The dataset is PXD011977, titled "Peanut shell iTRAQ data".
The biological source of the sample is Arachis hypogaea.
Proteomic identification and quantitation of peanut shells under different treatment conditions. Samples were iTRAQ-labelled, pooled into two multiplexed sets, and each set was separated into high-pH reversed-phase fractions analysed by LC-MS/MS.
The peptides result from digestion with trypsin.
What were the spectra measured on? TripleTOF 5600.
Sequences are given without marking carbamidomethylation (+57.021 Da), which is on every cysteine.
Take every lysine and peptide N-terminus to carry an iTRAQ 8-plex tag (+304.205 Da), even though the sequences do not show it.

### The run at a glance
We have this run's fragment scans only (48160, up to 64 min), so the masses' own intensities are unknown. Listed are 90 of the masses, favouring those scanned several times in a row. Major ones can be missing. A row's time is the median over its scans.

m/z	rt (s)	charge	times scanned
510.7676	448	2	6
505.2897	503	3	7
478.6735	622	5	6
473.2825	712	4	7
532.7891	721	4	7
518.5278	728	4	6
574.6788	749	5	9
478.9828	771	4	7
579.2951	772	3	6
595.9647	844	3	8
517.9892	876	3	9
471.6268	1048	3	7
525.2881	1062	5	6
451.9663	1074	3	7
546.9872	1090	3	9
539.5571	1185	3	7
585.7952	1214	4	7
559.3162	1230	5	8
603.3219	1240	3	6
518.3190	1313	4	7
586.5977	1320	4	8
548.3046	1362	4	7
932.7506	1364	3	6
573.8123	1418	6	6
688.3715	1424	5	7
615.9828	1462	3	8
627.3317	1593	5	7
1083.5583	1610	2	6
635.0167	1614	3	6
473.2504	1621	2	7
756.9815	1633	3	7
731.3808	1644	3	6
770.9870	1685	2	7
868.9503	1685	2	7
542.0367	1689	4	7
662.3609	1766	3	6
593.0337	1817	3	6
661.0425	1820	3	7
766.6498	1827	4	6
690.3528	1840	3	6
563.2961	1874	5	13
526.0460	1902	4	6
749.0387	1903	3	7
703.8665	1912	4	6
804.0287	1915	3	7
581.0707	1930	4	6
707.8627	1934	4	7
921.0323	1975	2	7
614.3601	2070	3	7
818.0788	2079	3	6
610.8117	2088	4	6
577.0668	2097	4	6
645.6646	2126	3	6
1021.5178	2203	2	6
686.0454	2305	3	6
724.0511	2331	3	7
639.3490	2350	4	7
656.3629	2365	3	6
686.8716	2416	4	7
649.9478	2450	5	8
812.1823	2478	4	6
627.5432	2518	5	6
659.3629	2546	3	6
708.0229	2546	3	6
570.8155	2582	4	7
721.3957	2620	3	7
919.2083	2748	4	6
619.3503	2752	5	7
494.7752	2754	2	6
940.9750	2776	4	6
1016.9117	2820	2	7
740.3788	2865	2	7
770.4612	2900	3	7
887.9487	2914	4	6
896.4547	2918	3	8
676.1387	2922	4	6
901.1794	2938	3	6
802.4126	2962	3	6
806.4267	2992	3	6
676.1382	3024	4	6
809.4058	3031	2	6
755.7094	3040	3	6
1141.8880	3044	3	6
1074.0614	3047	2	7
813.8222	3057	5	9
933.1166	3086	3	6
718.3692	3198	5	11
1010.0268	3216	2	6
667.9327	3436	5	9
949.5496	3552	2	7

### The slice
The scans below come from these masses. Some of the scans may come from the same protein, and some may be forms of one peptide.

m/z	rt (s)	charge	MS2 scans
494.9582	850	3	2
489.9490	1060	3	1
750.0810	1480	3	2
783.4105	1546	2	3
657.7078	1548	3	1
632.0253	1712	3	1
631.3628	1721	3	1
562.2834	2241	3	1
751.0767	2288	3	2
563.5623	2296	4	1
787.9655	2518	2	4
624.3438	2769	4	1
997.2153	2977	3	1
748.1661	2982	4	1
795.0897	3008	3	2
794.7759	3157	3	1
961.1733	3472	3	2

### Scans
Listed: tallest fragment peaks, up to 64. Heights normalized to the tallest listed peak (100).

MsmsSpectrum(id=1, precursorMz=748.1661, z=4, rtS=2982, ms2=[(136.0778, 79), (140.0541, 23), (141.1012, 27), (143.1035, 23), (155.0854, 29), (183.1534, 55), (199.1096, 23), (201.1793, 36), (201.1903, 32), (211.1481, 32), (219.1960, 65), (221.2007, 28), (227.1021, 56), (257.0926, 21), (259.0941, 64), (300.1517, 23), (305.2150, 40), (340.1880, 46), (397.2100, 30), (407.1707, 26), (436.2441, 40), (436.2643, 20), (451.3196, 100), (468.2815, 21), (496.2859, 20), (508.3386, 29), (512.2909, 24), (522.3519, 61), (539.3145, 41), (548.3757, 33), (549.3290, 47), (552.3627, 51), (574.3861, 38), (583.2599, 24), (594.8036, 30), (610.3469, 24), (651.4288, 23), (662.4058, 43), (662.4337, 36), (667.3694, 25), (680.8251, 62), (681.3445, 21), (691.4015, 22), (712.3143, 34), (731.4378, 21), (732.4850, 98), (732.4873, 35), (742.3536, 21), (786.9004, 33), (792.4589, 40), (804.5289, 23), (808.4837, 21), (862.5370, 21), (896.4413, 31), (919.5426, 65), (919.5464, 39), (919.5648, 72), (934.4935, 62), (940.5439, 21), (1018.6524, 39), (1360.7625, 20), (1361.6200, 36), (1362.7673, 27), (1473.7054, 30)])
ID: MLLSLGVAGSEPGIEGEEIAPLAK
Estimated probability: 90%
Ions assigned: y1 451.3196, y2 522.3519, y4 732.4873, y10 1360.7625, b2 549.3290, b3 662.4337, b5 862.5370, b6 919.5648, b11 1362.7673, b4-18 731.4378, intact tag 305.2150

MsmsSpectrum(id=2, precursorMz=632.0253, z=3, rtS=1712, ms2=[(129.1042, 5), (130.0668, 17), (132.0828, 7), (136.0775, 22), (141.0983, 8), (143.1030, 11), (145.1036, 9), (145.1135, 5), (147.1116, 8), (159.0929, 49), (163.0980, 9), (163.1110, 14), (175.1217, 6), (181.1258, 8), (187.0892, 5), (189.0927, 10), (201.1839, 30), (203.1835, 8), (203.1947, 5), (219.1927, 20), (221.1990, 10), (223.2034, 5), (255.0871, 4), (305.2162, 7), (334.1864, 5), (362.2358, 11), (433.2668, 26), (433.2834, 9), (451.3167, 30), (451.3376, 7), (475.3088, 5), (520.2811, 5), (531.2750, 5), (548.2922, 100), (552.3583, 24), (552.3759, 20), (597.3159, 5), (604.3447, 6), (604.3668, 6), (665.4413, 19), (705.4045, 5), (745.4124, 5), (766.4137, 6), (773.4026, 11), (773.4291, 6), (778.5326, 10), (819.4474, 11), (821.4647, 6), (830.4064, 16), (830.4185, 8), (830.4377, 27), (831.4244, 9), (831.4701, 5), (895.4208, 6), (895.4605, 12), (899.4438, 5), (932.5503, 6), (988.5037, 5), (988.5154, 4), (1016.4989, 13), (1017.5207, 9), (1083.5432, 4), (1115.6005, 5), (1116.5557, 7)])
ID: GIETNLYAQFK as its M+2 isotope
Estimated probability: 70%
Runners-up: anything else (30%)
Ions assigned: y1 451.3167, b1 362.2358, b2 475.3088, b3 604.3668, b4 705.4045, b5 819.4474, b6 932.5503, imm(Y) 136.0775

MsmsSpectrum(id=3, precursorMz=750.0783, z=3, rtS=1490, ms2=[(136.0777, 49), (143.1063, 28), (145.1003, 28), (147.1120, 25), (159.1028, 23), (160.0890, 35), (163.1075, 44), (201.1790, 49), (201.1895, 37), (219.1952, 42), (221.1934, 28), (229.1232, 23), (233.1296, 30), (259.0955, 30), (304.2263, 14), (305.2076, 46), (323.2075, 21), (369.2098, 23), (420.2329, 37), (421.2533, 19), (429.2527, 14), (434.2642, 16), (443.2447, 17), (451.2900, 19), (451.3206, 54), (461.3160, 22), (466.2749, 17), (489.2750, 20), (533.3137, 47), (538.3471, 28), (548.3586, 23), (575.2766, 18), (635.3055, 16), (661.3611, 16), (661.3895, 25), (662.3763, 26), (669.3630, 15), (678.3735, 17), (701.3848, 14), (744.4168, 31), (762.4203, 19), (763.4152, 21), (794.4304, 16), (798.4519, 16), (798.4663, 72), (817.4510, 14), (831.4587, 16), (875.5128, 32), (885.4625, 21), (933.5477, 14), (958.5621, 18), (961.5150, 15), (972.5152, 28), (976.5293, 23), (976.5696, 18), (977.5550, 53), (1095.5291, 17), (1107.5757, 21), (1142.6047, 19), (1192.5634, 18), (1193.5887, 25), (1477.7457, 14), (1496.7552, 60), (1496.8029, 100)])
ID: DIQTLTPSISSPYSK as its M+3 isotope
Estimated probability: 99%
Ions assigned: y1 451.3206, y2 538.3471, y4 798.4663, y5(2+) 443.2447, y6 972.5152, b1 420.2329, b2 533.3137, b3 661.3895, b4 762.4203, b5 875.5128, b6 976.5696, b4-18 744.4168, b6-18 958.5621, imm(Y) 136.0777

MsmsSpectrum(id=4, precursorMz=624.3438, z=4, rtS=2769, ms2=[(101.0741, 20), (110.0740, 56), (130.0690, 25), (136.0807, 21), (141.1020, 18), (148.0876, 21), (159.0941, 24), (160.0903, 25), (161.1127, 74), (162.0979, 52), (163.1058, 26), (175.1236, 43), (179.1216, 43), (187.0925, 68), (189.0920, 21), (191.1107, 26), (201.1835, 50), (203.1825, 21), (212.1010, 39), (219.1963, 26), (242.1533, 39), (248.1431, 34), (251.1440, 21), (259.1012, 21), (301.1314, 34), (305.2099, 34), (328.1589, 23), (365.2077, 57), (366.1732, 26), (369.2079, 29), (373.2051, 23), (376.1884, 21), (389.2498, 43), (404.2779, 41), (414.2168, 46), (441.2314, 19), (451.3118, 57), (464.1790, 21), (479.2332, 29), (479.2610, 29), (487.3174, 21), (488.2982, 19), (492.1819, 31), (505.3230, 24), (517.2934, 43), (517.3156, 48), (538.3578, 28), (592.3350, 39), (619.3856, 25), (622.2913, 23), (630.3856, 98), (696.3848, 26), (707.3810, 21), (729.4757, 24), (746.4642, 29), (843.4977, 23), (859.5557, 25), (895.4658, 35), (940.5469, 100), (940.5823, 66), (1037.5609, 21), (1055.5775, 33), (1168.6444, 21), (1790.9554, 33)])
ID: VTIQLPQDETLLSDWK
Estimated probability: 90%
Ions assigned: y1 451.3118, b1 404.2779, b2 505.3230, b4 746.4642, b5 859.5557, y2-18 619.3856, b2-18 487.3174, intact tag 305.2099

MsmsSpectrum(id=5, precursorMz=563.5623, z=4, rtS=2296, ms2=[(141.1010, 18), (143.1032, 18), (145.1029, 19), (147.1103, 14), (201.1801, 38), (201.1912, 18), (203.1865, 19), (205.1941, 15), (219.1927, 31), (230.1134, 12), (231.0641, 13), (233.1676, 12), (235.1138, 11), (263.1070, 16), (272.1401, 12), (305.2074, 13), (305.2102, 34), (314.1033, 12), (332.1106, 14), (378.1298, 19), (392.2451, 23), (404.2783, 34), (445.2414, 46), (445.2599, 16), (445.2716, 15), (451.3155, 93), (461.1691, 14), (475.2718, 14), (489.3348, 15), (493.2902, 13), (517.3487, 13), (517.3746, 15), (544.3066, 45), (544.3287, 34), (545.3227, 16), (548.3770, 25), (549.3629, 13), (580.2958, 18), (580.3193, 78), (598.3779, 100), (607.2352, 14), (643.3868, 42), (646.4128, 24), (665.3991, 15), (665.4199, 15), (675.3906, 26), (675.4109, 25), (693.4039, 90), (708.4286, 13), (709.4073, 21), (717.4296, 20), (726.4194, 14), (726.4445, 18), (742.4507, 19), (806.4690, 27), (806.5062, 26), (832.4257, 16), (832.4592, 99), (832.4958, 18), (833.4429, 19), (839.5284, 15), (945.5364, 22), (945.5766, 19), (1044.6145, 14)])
ID: STSLLFDDTQIQFK
Estimated probability: 99%
Ions assigned: y1 451.3155, y2 598.3779, y3 726.4445, y4 839.5284, b1 392.2451, b2 493.2902, b3 580.3193, b4 693.4039, b5 806.5062, y3-18 708.4286, y3-17 709.4073, b4-18 675.3906, int. FDD 378.1298, intact tag 305.2102

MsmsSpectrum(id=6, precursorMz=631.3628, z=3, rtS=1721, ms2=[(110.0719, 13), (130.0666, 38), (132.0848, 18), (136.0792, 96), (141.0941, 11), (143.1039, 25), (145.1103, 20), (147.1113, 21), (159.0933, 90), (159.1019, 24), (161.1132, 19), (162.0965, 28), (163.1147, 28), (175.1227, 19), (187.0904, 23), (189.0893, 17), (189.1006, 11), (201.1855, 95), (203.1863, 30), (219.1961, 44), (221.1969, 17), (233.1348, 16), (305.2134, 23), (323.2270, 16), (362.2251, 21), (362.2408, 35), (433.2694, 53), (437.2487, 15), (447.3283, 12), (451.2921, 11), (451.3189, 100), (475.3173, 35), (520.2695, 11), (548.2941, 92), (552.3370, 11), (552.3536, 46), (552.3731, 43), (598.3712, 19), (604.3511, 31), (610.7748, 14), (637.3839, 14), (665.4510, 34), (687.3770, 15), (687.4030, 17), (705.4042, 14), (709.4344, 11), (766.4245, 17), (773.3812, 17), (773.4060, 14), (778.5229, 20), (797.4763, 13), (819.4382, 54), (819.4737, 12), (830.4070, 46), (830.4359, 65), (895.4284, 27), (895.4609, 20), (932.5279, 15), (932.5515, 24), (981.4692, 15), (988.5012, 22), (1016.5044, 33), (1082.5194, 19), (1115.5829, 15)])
ID: GIETNLYAQFK
Estimated probability: 90%
Ions assigned: y1 451.3189, y2 598.3712, y4 797.4763, b1 362.2408, b2 475.3173, b3 604.3511, b4 705.4042, b5 819.4382, b6 932.5279, b4-18 687.4030, a2 447.3283

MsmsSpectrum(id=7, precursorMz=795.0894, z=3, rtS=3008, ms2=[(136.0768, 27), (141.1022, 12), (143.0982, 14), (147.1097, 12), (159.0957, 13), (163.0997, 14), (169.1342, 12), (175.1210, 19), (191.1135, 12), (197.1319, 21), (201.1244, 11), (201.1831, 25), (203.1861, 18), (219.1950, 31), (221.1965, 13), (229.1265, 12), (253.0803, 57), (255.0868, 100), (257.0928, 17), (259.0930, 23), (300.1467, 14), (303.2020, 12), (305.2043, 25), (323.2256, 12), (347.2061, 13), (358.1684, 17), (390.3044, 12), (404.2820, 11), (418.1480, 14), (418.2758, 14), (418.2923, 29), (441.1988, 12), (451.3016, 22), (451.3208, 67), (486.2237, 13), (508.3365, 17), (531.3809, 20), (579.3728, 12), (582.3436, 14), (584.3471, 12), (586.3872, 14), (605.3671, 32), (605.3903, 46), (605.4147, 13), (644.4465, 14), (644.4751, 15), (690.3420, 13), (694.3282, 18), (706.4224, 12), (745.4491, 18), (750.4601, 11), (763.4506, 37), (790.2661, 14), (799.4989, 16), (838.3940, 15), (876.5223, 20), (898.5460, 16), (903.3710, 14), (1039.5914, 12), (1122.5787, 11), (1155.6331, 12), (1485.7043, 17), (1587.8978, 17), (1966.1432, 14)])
ID: not identified

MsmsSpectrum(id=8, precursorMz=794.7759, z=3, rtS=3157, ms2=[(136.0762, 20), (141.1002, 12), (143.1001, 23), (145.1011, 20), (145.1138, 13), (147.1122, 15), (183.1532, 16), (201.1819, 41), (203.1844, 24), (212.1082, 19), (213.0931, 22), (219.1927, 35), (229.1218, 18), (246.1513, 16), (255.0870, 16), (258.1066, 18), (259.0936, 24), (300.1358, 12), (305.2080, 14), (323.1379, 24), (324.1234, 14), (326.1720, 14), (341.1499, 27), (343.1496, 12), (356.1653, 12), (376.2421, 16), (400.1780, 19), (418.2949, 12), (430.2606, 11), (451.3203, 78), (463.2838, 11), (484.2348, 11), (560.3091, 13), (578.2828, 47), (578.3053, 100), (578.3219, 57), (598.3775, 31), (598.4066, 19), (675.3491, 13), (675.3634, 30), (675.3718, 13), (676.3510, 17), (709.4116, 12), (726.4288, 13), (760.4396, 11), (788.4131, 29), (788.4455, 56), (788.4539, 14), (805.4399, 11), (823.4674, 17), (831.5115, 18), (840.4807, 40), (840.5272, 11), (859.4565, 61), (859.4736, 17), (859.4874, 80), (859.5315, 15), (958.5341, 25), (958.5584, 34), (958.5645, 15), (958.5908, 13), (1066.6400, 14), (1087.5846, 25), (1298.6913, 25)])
ID: ASDPLAVEQTLLNQFK
Estimated probability: 99%
Ions assigned: y1 451.3203, y2 598.3775, y4 840.4807, y6 1066.6400, b2 463.2838, b3 578.3053, b4 675.3634, b5 788.4455, b6 859.4874, b7 958.5584, b8 1087.5846, y3-17 709.4116, y4-17 823.4674, b3-18 560.3091, b10-18 1298.6913, int. DPL 326.1720

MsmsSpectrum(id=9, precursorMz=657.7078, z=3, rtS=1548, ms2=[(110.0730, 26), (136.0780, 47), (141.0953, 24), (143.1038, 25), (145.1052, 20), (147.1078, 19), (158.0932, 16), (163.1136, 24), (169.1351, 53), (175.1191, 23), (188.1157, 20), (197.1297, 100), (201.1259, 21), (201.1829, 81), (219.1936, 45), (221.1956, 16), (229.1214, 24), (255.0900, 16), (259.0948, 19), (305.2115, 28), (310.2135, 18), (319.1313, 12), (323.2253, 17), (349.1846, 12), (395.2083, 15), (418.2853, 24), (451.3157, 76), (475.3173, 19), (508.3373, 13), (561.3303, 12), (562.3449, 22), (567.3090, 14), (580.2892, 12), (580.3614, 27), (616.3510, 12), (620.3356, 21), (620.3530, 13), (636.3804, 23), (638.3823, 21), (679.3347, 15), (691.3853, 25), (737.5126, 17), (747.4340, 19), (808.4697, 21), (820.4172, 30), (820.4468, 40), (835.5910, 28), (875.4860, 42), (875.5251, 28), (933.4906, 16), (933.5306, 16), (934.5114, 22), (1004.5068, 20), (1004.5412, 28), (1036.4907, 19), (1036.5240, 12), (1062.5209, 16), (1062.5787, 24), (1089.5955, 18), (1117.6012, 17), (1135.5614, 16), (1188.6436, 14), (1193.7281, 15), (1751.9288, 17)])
ID: KVVEEVVNAYGR
Estimated probability: 90%
Ions assigned: y1 175.1191, y3 395.2083, y5 580.2892, y9 1036.4907, y10 1135.5614, b1 737.5126, b5 1193.7281, y1-17 158.0932, b6-17(2+) 638.3823, imm(Y) 136.0780, intact tag 305.2115

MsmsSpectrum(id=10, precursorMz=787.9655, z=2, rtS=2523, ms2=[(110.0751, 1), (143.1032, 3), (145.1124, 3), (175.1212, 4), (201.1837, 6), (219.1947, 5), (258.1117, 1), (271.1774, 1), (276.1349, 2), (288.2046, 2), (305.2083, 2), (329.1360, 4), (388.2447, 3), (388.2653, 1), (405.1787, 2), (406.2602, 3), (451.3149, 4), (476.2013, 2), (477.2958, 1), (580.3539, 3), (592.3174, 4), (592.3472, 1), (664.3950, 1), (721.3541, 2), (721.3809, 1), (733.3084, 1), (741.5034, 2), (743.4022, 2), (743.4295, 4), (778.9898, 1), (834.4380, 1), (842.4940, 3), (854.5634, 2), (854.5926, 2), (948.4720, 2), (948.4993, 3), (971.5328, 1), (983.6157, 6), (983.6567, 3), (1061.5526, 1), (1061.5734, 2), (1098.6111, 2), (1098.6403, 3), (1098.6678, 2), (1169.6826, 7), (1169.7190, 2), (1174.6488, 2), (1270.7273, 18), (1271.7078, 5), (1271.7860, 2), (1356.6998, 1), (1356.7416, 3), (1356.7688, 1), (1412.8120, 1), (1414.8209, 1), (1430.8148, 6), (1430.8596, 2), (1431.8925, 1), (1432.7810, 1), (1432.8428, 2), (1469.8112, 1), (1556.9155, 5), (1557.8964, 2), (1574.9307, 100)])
ID: ISLDFFFILR
Estimated probability: 45%
Runners-up: anything else (55%)
Ions assigned: y1 175.1212, y2 288.2046, y6 842.4940, b7 1174.6488, y2-17 271.1774, precursor 1574.9307

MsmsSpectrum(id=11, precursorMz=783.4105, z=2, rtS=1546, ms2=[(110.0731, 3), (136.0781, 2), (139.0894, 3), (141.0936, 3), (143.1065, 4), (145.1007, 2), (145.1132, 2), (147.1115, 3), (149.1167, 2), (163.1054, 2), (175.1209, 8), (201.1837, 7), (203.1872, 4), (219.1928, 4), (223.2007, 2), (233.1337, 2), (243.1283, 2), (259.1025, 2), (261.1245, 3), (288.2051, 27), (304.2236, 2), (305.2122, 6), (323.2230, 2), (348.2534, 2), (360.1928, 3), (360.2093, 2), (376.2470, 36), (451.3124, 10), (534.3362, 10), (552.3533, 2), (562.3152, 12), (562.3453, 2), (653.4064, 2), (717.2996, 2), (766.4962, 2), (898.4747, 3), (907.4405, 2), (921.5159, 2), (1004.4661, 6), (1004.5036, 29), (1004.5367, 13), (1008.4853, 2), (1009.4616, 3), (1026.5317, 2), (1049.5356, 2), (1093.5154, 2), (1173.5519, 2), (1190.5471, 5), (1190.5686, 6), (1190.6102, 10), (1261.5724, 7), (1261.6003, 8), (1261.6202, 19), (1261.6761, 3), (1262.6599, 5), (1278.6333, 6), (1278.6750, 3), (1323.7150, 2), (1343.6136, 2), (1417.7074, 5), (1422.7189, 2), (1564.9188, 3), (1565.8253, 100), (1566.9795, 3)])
ID: AWPYVQNDLR
Estimated probability: 98%
Ions assigned: y1 175.1209, y2 288.2051, y8 1004.5036, y9 1190.6102, b1 376.2470, b5 921.5159, b8 1278.6333, y9-17 1173.5519, b8-17 1261.6202, a1 348.2534, a2 534.3362, int. PYV 360.1928, imm(Y) 136.0781, intact tag 305.2122

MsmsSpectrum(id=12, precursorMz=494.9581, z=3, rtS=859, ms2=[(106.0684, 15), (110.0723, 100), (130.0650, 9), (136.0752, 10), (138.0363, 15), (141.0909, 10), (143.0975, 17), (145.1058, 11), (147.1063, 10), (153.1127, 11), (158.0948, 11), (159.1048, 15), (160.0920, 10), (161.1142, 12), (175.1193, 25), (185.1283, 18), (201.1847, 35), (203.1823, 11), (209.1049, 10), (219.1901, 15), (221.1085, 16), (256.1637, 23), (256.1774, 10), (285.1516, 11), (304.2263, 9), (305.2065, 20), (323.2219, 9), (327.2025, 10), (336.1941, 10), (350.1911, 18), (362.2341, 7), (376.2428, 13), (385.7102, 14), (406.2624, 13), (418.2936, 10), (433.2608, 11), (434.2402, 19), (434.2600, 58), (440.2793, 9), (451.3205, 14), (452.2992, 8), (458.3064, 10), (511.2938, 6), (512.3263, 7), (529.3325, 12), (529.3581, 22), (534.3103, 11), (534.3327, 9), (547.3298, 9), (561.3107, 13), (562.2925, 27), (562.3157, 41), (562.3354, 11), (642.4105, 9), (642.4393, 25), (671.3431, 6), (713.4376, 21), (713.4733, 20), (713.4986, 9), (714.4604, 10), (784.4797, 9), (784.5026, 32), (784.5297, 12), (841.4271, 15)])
ID: EQHAAIAALVR
Estimated probability: 99%
Ions assigned: y1 175.1193, y4 458.3064, y6 642.4393, y7 713.4733, y8 784.5026, b1 434.2600, b2 562.3157, b3(2+) 350.1911, b4(2+) 385.7102, y1-17 158.0948, y2-18 256.1774, y5-17 512.3263, a1 406.2624, a2 534.3103, int. AAIA 327.2025, imm(H) 110.0723

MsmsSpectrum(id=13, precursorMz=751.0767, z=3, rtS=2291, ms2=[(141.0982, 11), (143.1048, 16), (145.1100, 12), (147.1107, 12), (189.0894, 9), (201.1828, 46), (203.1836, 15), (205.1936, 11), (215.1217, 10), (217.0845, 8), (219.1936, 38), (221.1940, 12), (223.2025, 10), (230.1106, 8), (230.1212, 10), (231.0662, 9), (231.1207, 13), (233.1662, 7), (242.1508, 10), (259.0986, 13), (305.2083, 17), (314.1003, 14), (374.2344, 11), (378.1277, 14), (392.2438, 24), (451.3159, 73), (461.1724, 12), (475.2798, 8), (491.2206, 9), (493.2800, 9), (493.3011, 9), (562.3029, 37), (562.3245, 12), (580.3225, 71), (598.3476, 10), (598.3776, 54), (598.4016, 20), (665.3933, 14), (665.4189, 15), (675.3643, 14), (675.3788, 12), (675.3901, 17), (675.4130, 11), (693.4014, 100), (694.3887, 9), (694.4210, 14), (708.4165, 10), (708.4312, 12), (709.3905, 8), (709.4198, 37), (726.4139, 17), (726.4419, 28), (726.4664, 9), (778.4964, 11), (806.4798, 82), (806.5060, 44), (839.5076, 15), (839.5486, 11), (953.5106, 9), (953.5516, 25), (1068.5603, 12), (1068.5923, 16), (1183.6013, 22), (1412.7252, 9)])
The same neutral mass as scan 5, in a different charge state and at about the same time. Recurring here: that scan's b1, b2, b3, b4, y1, y2 and y3.
ID: STSLLFDDTQIQFK
Estimated probability: 99%
Ions assigned: y1 451.3159, y2 598.3776, y3 726.4419, b1 392.2438, b2 493.3011, b3 580.3225, b4 693.4014, b5 806.4798, b6 953.5516, b7 1068.5923, b8 1183.6013, b10 1412.7252, y3-18 708.4312, y3-17 709.4198, b2-18 475.2798, b3-18 562.3245, b4-18 675.3901, a5 778.4964, int. TQ 230.1106, int. QI 242.1508, int. FDD 378.1277

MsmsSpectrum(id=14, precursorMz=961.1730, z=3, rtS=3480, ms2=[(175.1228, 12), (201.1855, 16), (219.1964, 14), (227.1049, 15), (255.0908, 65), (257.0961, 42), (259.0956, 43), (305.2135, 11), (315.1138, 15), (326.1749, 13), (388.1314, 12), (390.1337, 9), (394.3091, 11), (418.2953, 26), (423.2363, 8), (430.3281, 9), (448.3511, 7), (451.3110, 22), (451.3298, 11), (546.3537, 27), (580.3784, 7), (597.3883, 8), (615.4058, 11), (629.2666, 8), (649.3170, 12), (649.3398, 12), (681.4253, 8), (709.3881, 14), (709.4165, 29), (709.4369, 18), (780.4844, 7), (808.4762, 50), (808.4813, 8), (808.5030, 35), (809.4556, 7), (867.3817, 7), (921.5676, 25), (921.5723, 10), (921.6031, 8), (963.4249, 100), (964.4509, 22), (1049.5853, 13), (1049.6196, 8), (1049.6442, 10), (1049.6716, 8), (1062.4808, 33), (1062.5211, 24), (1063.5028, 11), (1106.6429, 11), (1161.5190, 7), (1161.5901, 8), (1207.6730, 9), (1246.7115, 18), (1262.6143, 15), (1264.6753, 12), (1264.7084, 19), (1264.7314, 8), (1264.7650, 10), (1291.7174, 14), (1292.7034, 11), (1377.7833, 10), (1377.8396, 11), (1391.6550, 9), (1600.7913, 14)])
ID: LQYVLQGTGILETVVPGCPETFR
Estimated probability: 99%
Ions assigned: y3 423.2363, y5 649.3398, y8 963.4249, y9 1062.5211, y10 1161.5901, y11 1262.6143, y12 1391.6550, b1 418.2953, b2 546.3537, b3 709.4165, b4 808.4813, b5 921.5723, b6 1049.6196, b7 1106.6429, b9 1264.7314, b10 1377.7833, y14-17 1600.7913, b9-18 1246.7115, a3 681.4253, a4 780.4844, int. PGC 315.1138, intact tag 305.2135

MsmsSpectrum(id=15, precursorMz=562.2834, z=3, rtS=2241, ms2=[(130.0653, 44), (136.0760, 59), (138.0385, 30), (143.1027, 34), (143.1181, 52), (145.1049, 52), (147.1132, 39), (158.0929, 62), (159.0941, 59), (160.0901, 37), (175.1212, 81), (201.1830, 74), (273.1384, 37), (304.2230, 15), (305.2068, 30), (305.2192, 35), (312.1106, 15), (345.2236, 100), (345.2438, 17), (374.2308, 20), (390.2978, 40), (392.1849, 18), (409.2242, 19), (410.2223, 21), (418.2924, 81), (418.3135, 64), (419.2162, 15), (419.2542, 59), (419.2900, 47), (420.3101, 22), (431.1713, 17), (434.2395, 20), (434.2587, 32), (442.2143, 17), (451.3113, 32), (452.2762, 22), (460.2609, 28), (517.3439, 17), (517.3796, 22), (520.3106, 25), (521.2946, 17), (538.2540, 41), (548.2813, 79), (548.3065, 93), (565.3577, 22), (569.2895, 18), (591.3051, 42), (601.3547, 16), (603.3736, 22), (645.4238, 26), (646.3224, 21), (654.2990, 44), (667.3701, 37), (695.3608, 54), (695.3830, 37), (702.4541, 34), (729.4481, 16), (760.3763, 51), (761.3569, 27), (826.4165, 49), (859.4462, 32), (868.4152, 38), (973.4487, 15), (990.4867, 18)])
ID: NEFMVNWDGLR
Estimated probability: 99%
Ions assigned: y1 175.1212, y3 345.2236, y5 646.3224, y6 760.3763, y7 859.4462, y8 990.4867, y9(2+) 569.2895, b1 419.2542, b2 548.3065, b3 695.3608, b4 826.4165, y1-17 158.0929, y8-17 973.4487, a2 520.3106, a3 667.3701, imm(W) 159.0941

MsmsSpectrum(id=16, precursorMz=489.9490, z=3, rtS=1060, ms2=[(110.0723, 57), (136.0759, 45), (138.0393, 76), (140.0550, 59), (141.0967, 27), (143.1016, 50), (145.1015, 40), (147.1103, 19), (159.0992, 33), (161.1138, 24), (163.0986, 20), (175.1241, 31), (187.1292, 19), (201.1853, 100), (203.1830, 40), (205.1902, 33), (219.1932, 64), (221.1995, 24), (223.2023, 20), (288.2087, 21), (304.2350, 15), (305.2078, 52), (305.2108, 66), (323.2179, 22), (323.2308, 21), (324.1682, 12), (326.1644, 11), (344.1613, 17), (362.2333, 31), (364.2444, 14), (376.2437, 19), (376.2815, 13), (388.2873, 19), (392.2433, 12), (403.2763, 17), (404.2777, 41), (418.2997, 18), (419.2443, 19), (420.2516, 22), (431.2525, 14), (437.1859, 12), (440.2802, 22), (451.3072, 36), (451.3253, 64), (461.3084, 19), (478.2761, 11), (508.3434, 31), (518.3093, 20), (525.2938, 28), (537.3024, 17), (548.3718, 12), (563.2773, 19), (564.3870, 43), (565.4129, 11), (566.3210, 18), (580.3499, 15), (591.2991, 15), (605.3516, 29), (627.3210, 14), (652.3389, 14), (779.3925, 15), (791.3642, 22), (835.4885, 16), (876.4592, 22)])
ID: GPSNGSRGK
Estimated probability: 55%
Runners-up: anything else (45%)
Ions assigned: y1 451.3253, y2 508.3434, y4(2+) 376.2437, b1 362.2333, intact tag 305.2108

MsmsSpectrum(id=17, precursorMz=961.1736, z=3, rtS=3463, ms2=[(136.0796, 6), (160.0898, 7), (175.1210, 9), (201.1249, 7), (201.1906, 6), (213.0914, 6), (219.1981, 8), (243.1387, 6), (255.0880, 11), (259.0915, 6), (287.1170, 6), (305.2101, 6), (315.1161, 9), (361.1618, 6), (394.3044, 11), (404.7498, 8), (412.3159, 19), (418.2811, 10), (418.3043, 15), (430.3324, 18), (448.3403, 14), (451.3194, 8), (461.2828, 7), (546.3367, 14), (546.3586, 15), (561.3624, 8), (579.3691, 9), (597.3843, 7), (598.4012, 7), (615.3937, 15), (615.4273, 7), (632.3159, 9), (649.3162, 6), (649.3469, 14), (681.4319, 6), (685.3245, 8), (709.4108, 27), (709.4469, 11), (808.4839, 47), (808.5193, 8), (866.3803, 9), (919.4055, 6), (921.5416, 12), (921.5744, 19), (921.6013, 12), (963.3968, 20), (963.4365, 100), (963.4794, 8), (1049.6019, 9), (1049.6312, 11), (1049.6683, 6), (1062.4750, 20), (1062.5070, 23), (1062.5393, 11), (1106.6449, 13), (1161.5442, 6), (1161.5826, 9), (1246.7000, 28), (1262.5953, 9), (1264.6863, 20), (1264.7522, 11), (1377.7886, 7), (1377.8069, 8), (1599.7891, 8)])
Same precursor as scan 14 and at about the same time. Recurring here: scan 14's b5, b6, b7, b10, y8, y9, y10 and y11.
ID: LQYVLQGTGILETVVPGCPETFR
Estimated probability: 99%
Ions assigned: y1 175.1210, y7 866.3803, y8 963.4365, y9 1062.5070, y10 1161.5826, y11 1262.5953, b1 418.3043, b2 546.3586, b3 709.4108, b4 808.4839, b5 921.5744, b6 1049.6312, b7 1106.6449, b10 1377.8069, y5-17 632.3159, y14-18 1599.7891, b9-18 1246.7000, a3 681.4319, int. TV 201.1249

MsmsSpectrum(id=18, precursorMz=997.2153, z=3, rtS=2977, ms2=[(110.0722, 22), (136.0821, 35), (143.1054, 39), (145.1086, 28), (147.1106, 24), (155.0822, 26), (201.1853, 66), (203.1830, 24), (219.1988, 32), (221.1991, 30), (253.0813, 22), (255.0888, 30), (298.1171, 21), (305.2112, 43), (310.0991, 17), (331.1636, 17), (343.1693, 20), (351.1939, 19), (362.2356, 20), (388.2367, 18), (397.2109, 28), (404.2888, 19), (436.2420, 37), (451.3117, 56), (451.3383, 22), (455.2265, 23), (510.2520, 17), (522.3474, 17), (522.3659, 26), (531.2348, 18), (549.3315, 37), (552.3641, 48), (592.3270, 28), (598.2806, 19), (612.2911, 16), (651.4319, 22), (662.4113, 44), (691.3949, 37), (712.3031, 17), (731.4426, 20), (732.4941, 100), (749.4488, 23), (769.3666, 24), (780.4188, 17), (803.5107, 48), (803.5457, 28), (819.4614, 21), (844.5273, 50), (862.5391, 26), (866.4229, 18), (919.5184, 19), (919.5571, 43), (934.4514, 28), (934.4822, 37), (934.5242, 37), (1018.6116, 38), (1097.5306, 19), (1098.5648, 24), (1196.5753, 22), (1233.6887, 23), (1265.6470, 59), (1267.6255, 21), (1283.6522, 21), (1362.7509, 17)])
The same neutral mass as scan 1, at another charge and at about the same time. The peaks in common include that scan's b2, b5, b6, b11, y1, y2 and y4.
ID: MLLSLGVAGSEPGIEGEEIAPLAK
Estimated probability: 90%
Ions assigned: y1 451.3117, y2 522.3474, y4 732.4941, y5 803.5107, b1 436.2420, b2 549.3315, b3 662.4113, b4 749.4488, b5 862.5391, b6 919.5571, b7 1018.6116, b10 1233.6887, b11 1362.7509, b4-18 731.4426, b5-18 844.5273, intact tag 305.2112

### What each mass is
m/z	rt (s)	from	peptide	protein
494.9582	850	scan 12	EQHAAIAALVR	C2 domain-containing protein (A0A444X1A4)
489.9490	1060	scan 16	GPSNGSRGK (uncertain)	a variant or close relative of AAA+ ATPase domain-containing protein (A0A445E5N7), if the peptide is right
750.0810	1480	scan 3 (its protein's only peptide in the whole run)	DIQTLTPSISSPYSK as its M+3 isotope	glycerophosphodiester phosphodiesterase (A0A445EWP0) (rests on one peptide)
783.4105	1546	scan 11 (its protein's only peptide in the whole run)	AWPYVQNDLR	16 kDa subunit of oxygen evolving system of photosystem II (A0A445EH87) (rests on one peptide)
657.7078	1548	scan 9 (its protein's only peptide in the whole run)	KVVEEVVNAYGR	Glucose and ribitol dehydrogenase (A0A445CNJ4) (rests on one peptide)
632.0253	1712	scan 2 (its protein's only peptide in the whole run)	GIETNLYAQFK as its M+2 isotope (uncertain)	Damage-control phosphatase ARMT1-like metal-binding domain-containing protein (A0A444YYF0), if the peptide is right (rests on one peptide)
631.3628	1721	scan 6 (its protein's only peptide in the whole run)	GIETNLYAQFK	Damage-control phosphatase ARMT1-like metal-binding domain-containing protein (A0A444YYF0) (rests on one peptide)
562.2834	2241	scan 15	NEFMVNWDGLR	AAA+ ATPase domain-containing protein (A0A445E5N7)
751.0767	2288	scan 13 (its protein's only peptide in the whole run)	STSLLFDDTQIQFK	Isovaleryl-CoA dehydrogenase, mitochondrial (A0A445A9V4) (rests on one peptide)
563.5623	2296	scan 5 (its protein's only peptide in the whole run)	STSLLFDDTQIQFK	Isovaleryl-CoA dehydrogenase, mitochondrial (A0A445A9V4) (rests on one peptide)
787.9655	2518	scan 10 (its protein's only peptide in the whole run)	ISLDFFFILR (only a guess)	O-fucosyltransferase family protein (A0A444X487), if the peptide is right (rests on one peptide)
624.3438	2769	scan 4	VTIQLPQDETLLSDWK	AAA+ ATPase domain-containing protein (A0A445E5N7)
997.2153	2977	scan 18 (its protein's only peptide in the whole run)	MLLSLGVAGSEPGIEGEEIAPLAK	Starch synthase, chloroplastic/amyloplastic (A0A6B9VB09) (rests on one peptide)
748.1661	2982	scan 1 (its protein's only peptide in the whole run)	MLLSLGVAGSEPGIEGEEIAPLAK	Starch synthase, chloroplastic/amyloplastic (A0A6B9VB09) (rests on one peptide)
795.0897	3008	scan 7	unassigned	-
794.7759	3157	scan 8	ASDPLAVEQTLLNQFK	C2 domain-containing protein (A0A444X1A4)
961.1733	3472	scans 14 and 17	LQYVLQGTGILETVVPGCPETFR	11S seed storage globulin B1 (A1E2B0)

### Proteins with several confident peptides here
- Scans 4 and 15: 2 peptides of AAA+ ATPase domain-containing protein (Ahy_A02g005071, A0A445E5N7). These scans cover residues 845-860 and 1113-1123 of its 1291 residues. Scan 16 may belong here too.
- Scans 8 and 12: 2 peptides of C2 domain-containing protein (Ahy_B10g102136, A0A444X1A4). These scans cover residues 405-420 and 1340-1350 of its 2152 residues.